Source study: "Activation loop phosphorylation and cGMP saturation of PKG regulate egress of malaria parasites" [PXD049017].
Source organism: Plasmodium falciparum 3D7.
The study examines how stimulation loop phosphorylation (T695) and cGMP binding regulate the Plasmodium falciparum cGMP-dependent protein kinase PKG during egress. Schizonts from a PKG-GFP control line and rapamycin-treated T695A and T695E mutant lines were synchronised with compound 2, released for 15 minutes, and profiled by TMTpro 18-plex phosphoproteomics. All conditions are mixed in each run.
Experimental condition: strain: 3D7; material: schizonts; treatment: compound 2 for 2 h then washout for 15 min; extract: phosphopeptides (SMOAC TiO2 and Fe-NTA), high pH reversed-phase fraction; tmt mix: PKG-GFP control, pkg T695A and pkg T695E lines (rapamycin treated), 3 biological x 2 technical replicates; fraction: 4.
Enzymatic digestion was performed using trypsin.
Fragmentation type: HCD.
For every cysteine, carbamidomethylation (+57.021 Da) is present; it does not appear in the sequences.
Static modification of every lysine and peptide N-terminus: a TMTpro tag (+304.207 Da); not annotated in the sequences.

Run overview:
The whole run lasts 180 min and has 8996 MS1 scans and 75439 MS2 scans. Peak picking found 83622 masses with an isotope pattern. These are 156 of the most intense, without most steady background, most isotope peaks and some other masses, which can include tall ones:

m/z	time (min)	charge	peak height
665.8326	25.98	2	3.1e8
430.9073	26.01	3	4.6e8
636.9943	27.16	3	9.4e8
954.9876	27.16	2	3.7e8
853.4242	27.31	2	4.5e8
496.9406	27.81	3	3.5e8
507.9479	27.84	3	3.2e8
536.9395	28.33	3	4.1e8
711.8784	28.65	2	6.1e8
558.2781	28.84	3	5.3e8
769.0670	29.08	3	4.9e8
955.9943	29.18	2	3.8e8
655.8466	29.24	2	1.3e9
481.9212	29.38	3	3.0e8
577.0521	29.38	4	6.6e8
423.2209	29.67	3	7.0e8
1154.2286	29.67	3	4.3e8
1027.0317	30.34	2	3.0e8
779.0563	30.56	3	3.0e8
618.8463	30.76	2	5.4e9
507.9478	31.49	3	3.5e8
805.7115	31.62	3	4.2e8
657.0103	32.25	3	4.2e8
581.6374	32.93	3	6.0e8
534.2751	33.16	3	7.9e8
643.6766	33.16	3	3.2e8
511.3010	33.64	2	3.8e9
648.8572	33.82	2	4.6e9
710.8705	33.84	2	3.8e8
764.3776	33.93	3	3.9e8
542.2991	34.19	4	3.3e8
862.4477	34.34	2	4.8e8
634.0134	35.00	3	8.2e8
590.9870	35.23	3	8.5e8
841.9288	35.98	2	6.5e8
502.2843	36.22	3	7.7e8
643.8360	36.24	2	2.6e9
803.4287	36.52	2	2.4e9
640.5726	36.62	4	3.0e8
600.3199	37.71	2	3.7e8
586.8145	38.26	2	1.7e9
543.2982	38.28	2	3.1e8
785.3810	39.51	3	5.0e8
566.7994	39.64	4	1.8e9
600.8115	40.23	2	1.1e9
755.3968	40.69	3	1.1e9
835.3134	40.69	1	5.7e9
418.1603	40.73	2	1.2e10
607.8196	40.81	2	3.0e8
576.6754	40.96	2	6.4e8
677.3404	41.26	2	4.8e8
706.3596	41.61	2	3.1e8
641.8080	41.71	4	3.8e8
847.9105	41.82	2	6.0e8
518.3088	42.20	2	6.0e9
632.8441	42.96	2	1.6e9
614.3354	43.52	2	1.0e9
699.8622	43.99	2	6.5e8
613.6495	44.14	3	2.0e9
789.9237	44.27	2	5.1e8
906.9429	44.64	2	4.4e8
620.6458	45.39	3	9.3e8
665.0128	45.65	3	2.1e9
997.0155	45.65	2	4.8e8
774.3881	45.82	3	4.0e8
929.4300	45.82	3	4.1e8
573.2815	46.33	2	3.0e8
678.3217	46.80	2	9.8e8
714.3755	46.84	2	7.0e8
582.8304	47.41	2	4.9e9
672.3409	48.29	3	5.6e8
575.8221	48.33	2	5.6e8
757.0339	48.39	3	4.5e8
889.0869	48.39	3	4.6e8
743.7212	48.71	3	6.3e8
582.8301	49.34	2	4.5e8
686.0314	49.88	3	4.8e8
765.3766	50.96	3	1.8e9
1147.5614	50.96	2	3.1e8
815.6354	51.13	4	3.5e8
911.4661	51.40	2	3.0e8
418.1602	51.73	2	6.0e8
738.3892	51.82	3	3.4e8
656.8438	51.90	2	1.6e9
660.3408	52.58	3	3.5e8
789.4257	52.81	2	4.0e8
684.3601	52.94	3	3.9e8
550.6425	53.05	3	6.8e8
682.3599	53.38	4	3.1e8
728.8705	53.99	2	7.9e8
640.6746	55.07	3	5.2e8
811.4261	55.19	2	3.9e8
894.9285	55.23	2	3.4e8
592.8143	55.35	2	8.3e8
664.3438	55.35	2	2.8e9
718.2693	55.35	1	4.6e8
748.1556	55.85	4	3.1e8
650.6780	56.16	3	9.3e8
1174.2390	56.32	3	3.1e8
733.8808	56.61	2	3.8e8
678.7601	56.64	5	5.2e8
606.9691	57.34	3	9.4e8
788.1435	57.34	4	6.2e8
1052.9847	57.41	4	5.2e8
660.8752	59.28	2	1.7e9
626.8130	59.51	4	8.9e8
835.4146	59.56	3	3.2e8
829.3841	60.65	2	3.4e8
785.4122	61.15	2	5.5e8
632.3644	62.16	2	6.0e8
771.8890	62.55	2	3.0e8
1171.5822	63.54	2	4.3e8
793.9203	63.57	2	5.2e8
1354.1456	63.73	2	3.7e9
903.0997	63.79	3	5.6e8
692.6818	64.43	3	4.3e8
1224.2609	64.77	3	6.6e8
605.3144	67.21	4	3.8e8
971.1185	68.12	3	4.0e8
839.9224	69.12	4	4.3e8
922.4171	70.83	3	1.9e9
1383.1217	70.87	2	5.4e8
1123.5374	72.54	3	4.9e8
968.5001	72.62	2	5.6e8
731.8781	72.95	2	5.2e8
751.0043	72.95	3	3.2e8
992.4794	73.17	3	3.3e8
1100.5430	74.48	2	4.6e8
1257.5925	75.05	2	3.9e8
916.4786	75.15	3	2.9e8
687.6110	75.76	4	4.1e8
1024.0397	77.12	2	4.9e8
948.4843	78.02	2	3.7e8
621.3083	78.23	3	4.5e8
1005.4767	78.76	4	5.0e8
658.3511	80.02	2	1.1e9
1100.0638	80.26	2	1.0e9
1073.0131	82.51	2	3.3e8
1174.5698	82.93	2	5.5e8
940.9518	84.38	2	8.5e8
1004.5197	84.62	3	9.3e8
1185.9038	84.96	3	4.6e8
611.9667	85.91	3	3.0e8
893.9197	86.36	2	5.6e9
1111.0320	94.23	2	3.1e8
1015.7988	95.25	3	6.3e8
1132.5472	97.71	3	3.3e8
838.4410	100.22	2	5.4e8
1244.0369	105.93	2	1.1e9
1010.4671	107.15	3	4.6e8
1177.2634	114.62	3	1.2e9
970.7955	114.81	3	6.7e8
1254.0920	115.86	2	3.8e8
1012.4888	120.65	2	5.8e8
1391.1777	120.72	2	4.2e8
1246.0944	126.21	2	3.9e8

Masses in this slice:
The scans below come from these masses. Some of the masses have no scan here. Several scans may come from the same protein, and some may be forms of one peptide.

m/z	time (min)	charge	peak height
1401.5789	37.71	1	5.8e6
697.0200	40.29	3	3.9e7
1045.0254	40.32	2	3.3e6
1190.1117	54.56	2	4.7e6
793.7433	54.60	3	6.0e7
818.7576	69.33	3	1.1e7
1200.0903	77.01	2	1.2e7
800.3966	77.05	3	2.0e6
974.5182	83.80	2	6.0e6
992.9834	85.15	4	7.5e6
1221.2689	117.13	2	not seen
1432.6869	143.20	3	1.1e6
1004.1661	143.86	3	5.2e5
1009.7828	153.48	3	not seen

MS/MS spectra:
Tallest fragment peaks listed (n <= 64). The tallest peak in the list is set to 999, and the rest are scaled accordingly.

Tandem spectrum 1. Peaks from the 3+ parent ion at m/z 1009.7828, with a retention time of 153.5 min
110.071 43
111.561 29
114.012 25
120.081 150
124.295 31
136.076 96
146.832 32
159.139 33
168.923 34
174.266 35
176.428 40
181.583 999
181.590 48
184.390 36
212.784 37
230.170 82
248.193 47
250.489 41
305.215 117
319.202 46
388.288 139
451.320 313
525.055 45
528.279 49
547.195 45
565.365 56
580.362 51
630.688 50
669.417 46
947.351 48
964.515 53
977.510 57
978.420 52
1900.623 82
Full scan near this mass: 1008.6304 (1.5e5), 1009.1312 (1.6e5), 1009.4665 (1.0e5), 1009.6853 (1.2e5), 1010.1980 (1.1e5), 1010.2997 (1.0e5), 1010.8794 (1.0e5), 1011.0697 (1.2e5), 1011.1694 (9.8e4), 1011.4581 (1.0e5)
Putative peptide: not identified

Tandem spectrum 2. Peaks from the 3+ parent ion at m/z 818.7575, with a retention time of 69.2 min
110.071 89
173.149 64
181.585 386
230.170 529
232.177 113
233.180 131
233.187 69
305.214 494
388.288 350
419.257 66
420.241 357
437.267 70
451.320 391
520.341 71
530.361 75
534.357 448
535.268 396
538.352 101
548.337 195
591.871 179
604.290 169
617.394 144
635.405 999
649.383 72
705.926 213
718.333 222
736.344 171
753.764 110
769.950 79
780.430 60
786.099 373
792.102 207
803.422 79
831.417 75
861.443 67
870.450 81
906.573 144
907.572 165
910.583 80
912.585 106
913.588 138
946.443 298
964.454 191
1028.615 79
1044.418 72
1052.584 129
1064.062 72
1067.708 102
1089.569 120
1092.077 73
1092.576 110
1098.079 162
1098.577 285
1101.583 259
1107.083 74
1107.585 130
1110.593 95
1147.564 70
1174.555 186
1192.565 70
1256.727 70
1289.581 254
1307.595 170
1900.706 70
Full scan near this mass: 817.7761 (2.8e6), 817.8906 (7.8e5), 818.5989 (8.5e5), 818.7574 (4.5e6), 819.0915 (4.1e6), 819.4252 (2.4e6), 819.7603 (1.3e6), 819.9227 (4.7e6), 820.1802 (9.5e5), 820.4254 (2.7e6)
Putative peptide: DDS[Phospho]NIDLDDKPSK
ID confidence: 0.99
Fragment annotation:
  305.214 intact tag
  420.241 b1
  451.320 y1
  520.341 y2-H2O
  530.361 int KP
  534.357 y4(2+)
  535.268 b2
  538.352 y2
  548.337 int DK
  591.871 y5(2+)
  604.290 b3-H3PO4
  617.394 y3-H2O
  635.405 y3
  649.383 y6(2+)
  705.926 y7(2+)
  718.333 b4-H3PO4
  786.099 precursor-H3PO4(3+)
  831.417 b5-H3PO4
  861.443 b10-H3PO4(2+)
  946.443 b6-H3PO4
  1044.418 b6
  1067.708 y4
  1174.555 b8-H3PO4
  1289.581 b9-H3PO4

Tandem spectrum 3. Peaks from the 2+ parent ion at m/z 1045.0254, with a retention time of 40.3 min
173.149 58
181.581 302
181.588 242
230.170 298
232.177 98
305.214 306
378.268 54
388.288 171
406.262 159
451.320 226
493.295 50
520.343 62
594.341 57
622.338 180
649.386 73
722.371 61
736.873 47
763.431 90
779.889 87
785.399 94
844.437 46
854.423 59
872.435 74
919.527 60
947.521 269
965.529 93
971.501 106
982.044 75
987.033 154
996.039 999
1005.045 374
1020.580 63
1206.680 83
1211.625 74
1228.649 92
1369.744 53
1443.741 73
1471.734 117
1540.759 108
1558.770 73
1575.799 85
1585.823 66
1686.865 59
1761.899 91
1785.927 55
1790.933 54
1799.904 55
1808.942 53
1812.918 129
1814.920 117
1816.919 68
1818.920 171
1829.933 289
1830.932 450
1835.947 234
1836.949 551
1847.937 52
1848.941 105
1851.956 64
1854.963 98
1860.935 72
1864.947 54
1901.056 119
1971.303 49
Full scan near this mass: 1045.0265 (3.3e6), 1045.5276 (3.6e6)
Putative peptide: TSEYSVTRNES[Phospho]K
ID confidence: 0.99
Fragment annotation:
  305.214 intact tag
  378.268 a1
  406.262 b1
  451.320 y1
  493.295 b2
  520.343 y2-H3PO4
  594.341 a3
  622.338 b3
  649.386 y3-H3PO4
  763.431 y4-H3PO4
  785.399 b4
  844.437 a5
  854.423 b5-H2O
  872.435 b5
  919.527 y5-H3PO4
  971.501 b6
  996.039 precursor-H3PO4(2+)
  1020.580 y6-H3PO4
  1206.680 y8-H3PO4
  1211.625 b8-NH3
  1228.649 b8
  1369.744 y9-H3PO4
  1443.741 a10
  1471.734 b10
  1540.759 b11-H3PO4
  1585.823 y11-H3PO4

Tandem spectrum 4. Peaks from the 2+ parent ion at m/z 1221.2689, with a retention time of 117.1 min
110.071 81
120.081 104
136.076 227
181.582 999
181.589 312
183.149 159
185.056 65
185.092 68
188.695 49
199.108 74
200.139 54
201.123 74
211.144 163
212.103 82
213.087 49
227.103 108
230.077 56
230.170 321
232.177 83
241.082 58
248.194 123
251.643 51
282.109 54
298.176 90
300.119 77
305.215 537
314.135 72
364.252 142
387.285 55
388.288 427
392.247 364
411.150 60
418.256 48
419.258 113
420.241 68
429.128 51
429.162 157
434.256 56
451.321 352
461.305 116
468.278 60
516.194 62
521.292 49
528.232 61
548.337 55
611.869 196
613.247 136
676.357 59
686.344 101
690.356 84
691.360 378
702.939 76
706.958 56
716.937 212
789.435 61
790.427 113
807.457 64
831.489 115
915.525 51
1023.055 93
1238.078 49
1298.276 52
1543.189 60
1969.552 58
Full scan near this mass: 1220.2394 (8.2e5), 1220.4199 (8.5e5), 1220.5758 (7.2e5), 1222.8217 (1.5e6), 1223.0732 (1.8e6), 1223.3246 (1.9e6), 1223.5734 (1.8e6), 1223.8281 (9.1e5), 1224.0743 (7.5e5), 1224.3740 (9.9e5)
Putative peptide: no reliable match

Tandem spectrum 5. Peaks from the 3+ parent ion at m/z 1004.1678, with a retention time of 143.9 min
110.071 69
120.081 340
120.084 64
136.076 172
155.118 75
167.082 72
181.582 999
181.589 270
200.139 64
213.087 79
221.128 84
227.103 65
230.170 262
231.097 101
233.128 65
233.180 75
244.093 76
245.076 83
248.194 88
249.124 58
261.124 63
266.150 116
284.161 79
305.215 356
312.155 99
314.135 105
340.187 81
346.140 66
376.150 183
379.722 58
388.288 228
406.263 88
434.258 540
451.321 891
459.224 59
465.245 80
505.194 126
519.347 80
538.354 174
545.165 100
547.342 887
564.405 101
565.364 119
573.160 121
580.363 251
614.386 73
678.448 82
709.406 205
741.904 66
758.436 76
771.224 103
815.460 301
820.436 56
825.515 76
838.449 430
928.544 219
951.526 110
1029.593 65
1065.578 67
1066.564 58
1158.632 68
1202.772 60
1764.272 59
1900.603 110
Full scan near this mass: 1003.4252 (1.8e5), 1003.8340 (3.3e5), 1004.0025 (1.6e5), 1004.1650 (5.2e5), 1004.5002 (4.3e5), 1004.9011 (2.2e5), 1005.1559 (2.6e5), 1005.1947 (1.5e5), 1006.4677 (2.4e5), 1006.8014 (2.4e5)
Putative peptide: EIPNGITETFES[Phospho]IENIEEEK at M+1
ID confidence: 0.60
Other contenders: EIPNGITET[Phospho]FESIENIEEEK at M+1 0.40
Fragment annotation (best match):
  120.081 imm(F)
  213.087 int TE-H2O
  221.128 int TF-CO
  231.097 int TE
  244.093 int EN
  249.124 int TF
  305.215 intact tag
  406.263 a1
  434.258 b1
  451.321 y1
  519.347 a2
  545.165 int TFES[Phospho]
  547.342 b2
  580.363 y2
  709.406 y3
  758.436 b4
  815.460 b5
  820.436 y4-H2O
  838.449 y4
  928.544 b6
  951.526 y5
  1029.593 b7
  1065.578 y6
  1158.632 b8

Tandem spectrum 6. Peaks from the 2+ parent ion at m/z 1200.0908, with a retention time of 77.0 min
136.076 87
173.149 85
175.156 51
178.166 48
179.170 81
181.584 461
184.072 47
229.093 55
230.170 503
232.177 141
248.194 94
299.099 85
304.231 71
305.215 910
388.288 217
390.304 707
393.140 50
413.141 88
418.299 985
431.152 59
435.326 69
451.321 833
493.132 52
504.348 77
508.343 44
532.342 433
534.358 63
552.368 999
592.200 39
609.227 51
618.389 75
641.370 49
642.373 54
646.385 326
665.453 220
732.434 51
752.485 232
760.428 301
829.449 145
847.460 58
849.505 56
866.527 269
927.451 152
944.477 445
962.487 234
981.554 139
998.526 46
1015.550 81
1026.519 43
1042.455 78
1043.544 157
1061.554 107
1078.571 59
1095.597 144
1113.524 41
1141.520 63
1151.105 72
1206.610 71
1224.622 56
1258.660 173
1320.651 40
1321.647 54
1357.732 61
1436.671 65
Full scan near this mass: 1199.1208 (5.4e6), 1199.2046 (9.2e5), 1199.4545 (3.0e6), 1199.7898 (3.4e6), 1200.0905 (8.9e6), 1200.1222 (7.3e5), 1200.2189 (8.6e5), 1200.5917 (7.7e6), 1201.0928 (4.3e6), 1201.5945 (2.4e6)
Putative peptide: INNNS[Phospho]DVYNDNSITK
ID confidence: 0.99
Fragment annotation:
  136.076 imm(Y)
  229.093 int NN
  305.215 intact tag
  390.304 a1
  393.140 int YND
  418.299 b1
  431.152 int NDNS
  451.321 y1
  504.348 a2
  532.342 b2
  534.358 y2-H2O
  552.368 y2
  618.389 a3
  646.385 b3
  665.453 y3
  732.434 a4
  752.485 y4
  760.428 b4
  829.449 b5-H3PO4
  849.505 y5-NH3
  866.527 y5
  944.477 b6-H3PO4
  981.554 y6
  1042.455 b6
  1043.544 b7-H3PO4
  1078.571 y7-NH3
  1095.597 y7
  1113.524 a7
  1141.520 b7
  1151.105 precursor-H3PO4(2+)
  1206.610 b8-H3PO4
  1258.660 y8
  1320.651 b9-H3PO4
  1321.647 b9-H3PO4 iso1
  1357.732 y9

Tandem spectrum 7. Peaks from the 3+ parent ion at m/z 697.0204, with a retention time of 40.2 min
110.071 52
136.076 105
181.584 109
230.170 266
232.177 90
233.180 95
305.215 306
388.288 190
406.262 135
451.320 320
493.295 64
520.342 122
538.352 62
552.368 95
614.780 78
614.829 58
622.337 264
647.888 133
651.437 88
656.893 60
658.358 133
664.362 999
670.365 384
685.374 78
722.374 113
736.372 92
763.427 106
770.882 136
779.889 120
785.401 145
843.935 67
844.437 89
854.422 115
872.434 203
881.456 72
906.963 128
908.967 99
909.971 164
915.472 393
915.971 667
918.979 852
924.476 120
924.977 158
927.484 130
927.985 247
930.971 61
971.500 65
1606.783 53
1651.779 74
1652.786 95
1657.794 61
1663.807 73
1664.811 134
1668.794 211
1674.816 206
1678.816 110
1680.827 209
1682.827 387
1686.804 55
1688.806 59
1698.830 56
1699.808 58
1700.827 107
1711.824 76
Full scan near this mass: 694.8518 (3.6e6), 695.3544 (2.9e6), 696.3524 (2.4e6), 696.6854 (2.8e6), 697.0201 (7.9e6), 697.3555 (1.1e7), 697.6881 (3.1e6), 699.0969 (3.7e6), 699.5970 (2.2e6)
Same neutral mass as scan 3, in a different charge state and at about the same time. Shared peaks include that scan's b1, b2, b3, b4, b5, b6 and y1.
Putative peptide: TSEYSVTRNES[Phospho]K
ID confidence: 0.99
Fragment annotation:
  136.076 imm(Y)
  305.215 intact tag
  406.262 b1
  451.320 y1
  493.295 b2
  520.342 y2-H3PO4
  614.829 b8(2+)
  622.337 b3
  664.362 precursor-H3PO4(3+)
  685.374 y9-H3PO4(2+)
  736.372 b10(2+)
  763.427 y4-H3PO4
  770.882 b11-H3PO4(2+)
  785.401 b4
  844.437 a5
  854.422 b5-H2O
  872.434 b5
  971.500 b6

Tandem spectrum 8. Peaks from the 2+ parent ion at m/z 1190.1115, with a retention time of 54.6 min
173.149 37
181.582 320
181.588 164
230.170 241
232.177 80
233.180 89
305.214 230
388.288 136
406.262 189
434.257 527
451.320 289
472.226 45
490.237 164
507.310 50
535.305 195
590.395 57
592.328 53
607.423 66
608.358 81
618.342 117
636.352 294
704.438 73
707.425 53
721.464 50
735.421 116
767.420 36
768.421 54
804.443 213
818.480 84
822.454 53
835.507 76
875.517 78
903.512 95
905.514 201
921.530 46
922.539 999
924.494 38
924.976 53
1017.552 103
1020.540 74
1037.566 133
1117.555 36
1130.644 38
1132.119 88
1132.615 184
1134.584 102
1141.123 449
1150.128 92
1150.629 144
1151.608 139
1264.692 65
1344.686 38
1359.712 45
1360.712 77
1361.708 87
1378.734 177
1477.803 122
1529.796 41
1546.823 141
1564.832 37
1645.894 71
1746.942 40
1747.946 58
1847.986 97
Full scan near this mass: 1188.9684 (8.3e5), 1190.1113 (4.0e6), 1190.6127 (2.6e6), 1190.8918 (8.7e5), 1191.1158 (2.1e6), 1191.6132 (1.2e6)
Putative peptide: ETTVS[Phospho]VNINDSNNRK
ID confidence: 0.99
Fragment annotation:
  305.214 intact tag
  406.262 a1
  434.257 b1
  451.320 y1
  472.226 int SNNR
  507.310 a2
  535.305 b2
  590.395 y2-NH3
  607.423 y2
  608.358 a3
  618.342 b3-H2O
  636.352 b3
  704.438 y3-NH3
  707.425 a4
  721.464 y3
  735.421 b4
  804.443 b5-H3PO4
  818.480 y4-NH3
  835.507 y4
  903.512 b6-H3PO4
  905.514 y5-NH3
  922.539 y5
  924.494 y14-H3PO4(2+)
  1017.552 b7-H3PO4
  1020.540 y6-NH3
  1037.566 y6
  1130.644 b8-H3PO4
  1134.584 y7-NH3
  1141.123 precursor-H3PO4(2+)
  1151.608 y7
  1264.692 y8
  1359.712 b10-H3PO4
  1361.708 y9-NH3
  1378.734 y9
  1477.803 y10
  1546.823 y11-H3PO4
  1645.894 y12-H3PO4
  1746.942 y13-H3PO4
  1747.946 y13-H3PO4 iso1
  1847.986 y14-H3PO4

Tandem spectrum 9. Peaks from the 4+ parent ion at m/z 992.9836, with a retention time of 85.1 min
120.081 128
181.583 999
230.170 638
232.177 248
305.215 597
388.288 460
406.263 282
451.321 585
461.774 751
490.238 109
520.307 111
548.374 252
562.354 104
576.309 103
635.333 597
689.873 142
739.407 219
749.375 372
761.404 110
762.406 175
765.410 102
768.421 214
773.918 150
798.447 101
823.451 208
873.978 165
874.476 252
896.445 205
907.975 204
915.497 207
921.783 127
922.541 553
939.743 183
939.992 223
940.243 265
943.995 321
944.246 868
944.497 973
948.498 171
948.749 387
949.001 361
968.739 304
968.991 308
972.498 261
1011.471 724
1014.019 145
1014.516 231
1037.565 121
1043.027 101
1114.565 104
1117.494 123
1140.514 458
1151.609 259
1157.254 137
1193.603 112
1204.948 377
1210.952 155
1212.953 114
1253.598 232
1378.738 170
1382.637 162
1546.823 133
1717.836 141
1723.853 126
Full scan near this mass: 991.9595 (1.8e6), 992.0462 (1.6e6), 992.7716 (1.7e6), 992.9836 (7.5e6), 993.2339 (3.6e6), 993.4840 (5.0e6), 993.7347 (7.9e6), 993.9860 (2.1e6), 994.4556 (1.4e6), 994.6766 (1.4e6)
Against scan 8, this peptide measures about 1589.70 Da heavier. The peaks in common include scan 8's y1, y5, y6, y7 and y9.
Putative peptide: TNDNFDEIEKET[Phospho]TVS[Phospho]VNINDSNNRK
ID confidence: 0.95
Fragment annotation:
  120.081 imm(F)
  305.215 intact tag
  406.263 b1
  451.321 y1
  461.774 y5(2+)
  520.307 b2
  562.354 int EK
  576.309 y7(2+)
  635.333 b3
  689.873 y9(2+)
  739.407 y10(2+)
  749.375 b4
  773.918 y11-H3PO4(2+)
  823.451 y12-H3PO4(2+)
  873.978 y13-H3PO4(2+)
  874.476 y13-H3PO4(2+) iso1
  896.445 b5
  907.975 b10(2+)
  922.541 y5
  972.498 b11(2+)
  1011.471 b6
  1014.019 b12-H3PO4(2+)
  1014.516 b12-H3PO4(2+) iso1
  1037.565 y6
  1140.514 b7
  1151.609 y7
  1253.598 b8
  1378.738 y9
  1382.637 b9
  1546.823 y11-H3PO4

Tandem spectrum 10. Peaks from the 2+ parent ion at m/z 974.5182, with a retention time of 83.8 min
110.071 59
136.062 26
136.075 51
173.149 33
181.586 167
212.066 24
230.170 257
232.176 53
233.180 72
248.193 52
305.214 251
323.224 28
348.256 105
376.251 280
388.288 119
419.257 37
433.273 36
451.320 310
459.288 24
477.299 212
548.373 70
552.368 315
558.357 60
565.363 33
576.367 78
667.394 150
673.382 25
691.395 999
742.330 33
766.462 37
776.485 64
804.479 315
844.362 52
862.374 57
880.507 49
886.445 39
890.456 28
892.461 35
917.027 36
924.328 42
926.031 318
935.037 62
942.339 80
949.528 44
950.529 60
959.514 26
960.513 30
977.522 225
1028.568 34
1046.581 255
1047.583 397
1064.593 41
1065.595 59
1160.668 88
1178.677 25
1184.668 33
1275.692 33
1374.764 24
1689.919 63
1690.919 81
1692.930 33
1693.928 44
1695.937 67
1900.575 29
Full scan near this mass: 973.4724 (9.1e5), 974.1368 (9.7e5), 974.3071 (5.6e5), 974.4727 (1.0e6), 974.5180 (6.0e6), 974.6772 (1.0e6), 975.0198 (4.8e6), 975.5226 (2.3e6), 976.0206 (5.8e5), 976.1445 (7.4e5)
Putative peptide: ATVDIPS[Phospho]NVDTK
ID confidence: 0.99
Fragment annotation:
  305.214 intact tag
  348.256 a1
  376.251 b1
  451.320 y1
  459.288 b2-H2O
  477.299 b2
  548.373 a3
  552.368 y2
  558.357 b3-H2O
  576.367 b3
  667.394 y3
  673.382 b4-H2O
  691.395 b4
  766.462 y4
  776.485 a5
  804.479 b5
  880.507 y5
  949.528 y6-H3PO4
  1046.581 y7-H3PO4

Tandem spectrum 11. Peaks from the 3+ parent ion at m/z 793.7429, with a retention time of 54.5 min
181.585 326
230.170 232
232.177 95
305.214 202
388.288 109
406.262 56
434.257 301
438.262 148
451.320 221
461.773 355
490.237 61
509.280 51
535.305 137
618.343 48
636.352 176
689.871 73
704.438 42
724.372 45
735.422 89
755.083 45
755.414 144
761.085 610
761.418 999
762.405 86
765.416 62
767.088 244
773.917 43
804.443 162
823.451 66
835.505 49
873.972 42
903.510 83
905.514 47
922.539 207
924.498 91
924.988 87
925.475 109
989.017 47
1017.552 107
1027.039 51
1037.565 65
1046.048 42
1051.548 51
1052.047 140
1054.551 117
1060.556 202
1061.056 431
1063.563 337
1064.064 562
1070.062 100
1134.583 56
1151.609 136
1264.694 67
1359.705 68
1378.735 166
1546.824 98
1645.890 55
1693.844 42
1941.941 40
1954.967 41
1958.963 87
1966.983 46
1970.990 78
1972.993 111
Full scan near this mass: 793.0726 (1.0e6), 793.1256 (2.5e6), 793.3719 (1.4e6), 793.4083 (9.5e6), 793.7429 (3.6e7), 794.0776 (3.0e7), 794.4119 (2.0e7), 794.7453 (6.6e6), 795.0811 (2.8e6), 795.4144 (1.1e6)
Same neutral mass as scan 8, in a different charge state and at about the same time. The peaks in common include that scan's b4, y1, y4, y5, y6, y7, y8 and y9.
Putative peptide: ETTVS[Phospho]VNINDSNNRK
ID confidence: 0.99
Fragment annotation:
  305.214 intact tag
  406.262 a1
  434.257 b1
  451.320 y1
  461.773 y5(2+)
  535.305 b2
  618.343 b3-H2O
  636.352 b3
  689.871 y9(2+)
  704.438 y3-NH3
  735.422 b4
  761.085 precursor-H3PO4(3+)
  761.418 precursor-H3PO4(3+) iso1
  773.917 y11-H3PO4(2+)
  804.443 b5-H3PO4
  823.451 y12-H3PO4(2+)
  835.505 y4
  873.972 y13-H3PO4(2+)
  903.510 b6-H3PO4
  905.514 y5-NH3
  922.539 y5
  924.498 y14-H3PO4(2+)
  1017.552 b7-H3PO4
  1037.565 y6
  1134.583 y7-NH3
  1151.609 y7
  1264.694 y8
  1359.705 b10-H3PO4
  1378.735 y9
  1546.824 y11-H3PO4
  1645.890 y12-H3PO4

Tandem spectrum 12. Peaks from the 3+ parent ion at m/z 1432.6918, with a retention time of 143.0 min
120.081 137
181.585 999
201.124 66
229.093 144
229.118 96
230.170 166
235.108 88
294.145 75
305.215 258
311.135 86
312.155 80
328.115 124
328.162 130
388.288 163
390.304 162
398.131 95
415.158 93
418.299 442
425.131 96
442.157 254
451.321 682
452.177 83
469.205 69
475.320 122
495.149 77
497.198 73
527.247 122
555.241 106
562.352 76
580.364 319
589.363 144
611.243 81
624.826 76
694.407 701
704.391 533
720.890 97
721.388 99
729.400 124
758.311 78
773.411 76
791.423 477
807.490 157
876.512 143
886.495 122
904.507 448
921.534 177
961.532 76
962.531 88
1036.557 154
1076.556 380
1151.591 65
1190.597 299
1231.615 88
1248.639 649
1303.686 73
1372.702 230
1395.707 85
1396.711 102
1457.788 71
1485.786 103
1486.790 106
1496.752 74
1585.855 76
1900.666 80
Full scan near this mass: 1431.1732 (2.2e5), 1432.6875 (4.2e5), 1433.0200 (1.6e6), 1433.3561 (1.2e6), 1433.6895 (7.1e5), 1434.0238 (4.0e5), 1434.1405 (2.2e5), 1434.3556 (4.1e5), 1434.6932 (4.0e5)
Putative peptide: LGNDSIGDNIS[Phospho]IVDFNGENNVEVTFPDDNINEK
ID confidence: 0.98
Fragment annotation:
  120.081 imm(F)
  201.124 int SI
  229.093 int NN
  229.118 int VE
  305.215 intact tag
  328.115 int PDD
  328.162 int NNV
  390.304 a1
  415.158 int NGEN
  418.299 b1
  442.157 int PDDN
  451.321 y1
  475.320 b2
  555.241 int PDDNI
  562.352 y2-H2O
  580.364 y2
  589.363 b3
  624.826 y8(2+)
  694.407 y3
  704.391 b4
  773.411 b5-H2O
  791.423 b5
  807.490 y4
  876.512 a6
  886.495 b6-H2O
  904.507 b6
  921.534 y5
  961.532 b7
  962.531 b7 iso1
  1036.557 y6
  1076.556 b8
  1151.591 y7
  1190.597 b9
  1231.615 y8-NH3
  1248.639 y8
  1303.686 b10
  1372.702 b11-H3PO4
  1395.707 y9
  1396.711 y9 iso1
  1485.786 b12-H3PO4
  1486.790 b12-H3PO4 iso1
  1496.752 y10

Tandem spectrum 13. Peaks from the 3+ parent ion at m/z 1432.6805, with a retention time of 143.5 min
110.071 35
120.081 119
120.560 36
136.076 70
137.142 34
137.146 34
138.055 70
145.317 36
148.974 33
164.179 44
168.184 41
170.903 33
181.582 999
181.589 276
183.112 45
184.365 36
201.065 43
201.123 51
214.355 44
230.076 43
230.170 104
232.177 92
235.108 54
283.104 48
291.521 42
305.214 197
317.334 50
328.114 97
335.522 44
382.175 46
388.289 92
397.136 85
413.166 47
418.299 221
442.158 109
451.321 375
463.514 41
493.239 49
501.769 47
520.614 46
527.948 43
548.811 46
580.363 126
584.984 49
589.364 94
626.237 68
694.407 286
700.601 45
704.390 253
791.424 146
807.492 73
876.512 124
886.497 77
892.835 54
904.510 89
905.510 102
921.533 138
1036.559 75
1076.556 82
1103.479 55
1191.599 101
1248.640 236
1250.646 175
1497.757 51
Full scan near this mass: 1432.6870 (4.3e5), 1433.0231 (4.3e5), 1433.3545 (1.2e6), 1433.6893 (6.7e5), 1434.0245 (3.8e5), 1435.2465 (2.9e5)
Putative peptide: LGNDSIGDNIS[Phospho]IVDFNGENNVEVTFPDDNINEK
ID confidence: 0.50
Other contenders: LGNDSIGDNISIVDFNGENNVEVT[Phospho]FPDDNINEK 0.40
Fragment annotation (best match):
  120.081 imm(F)
  305.214 intact tag
  328.114 int PDD
  418.299 b1
  442.158 int PDDN
  451.321 y1
  493.239 int IS[Phospho]IV
  580.363 y2
  589.364 b3
  694.407 y3
  704.390 b4
  791.424 b5
  807.492 y4
  876.512 a6
  886.497 b6-H2O
  904.510 b6
  905.510 b6 iso1
  921.533 y5
  1036.559 y6
  1076.556 b8
  1248.640 y8

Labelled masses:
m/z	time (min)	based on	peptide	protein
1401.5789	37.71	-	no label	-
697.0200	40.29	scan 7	TSEYSVTRNES[Phospho]K	Transcriptional coactivator ADA2 (Q8IJP9)
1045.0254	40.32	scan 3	TSEYSVTRNES[Phospho]K	Transcriptional coactivator ADA2 (Q8IJP9)
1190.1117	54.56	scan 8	ETTVS[Phospho]VNINDSNNRK	Transcriptional coactivator ADA2 (Q8IJP9)
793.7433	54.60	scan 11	ETTVS[Phospho]VNINDSNNRK	Transcriptional coactivator ADA2 (Q8IJP9)
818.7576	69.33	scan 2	DDS[Phospho]NIDLDDKPSK	Transcriptional coactivator ADA2 (Q8IJP9)
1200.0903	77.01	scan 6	INNNS[Phospho]DVYNDNSITK	Transcriptional coactivator ADA2 (Q8IJP9)
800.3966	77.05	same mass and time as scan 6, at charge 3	INNNS[Phospho]DVYNDNSITK	Transcriptional coactivator ADA2 (Q8IJP9)
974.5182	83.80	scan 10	ATVDIPS[Phospho]NVDTK	Transcriptional coactivator ADA2 (Q8IJP9)
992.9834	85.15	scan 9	TNDNFDEIEKET[Phospho]TVS[Phospho]VNINDSNNRK	Transcriptional coactivator ADA2 (Q8IJP9)
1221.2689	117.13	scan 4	no label	-
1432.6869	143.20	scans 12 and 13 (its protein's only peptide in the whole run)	LGNDSIGDNIS[Phospho]IVDFNGENNVEVTFPDDNINEK	Uncharacterized protein (Q8I202) (rests on one peptide)
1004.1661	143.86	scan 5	EIPNGITETFES[Phospho]IENIEEEK at M+1 (site uncertain)	Transcriptional coactivator ADA2 (Q8IJP9)
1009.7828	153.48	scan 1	no label	-

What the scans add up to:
- Scans 2, 3, 5, 6, 7, 8, 9, 10 and 11: 7 peptides of Transcriptional coactivator ADA2 (PF3D7_1014600, Q8IJP9). These scans cover residues 2275-2294, 2404-2428, 2463-2502 and 2531-2542 of its 2578 residues.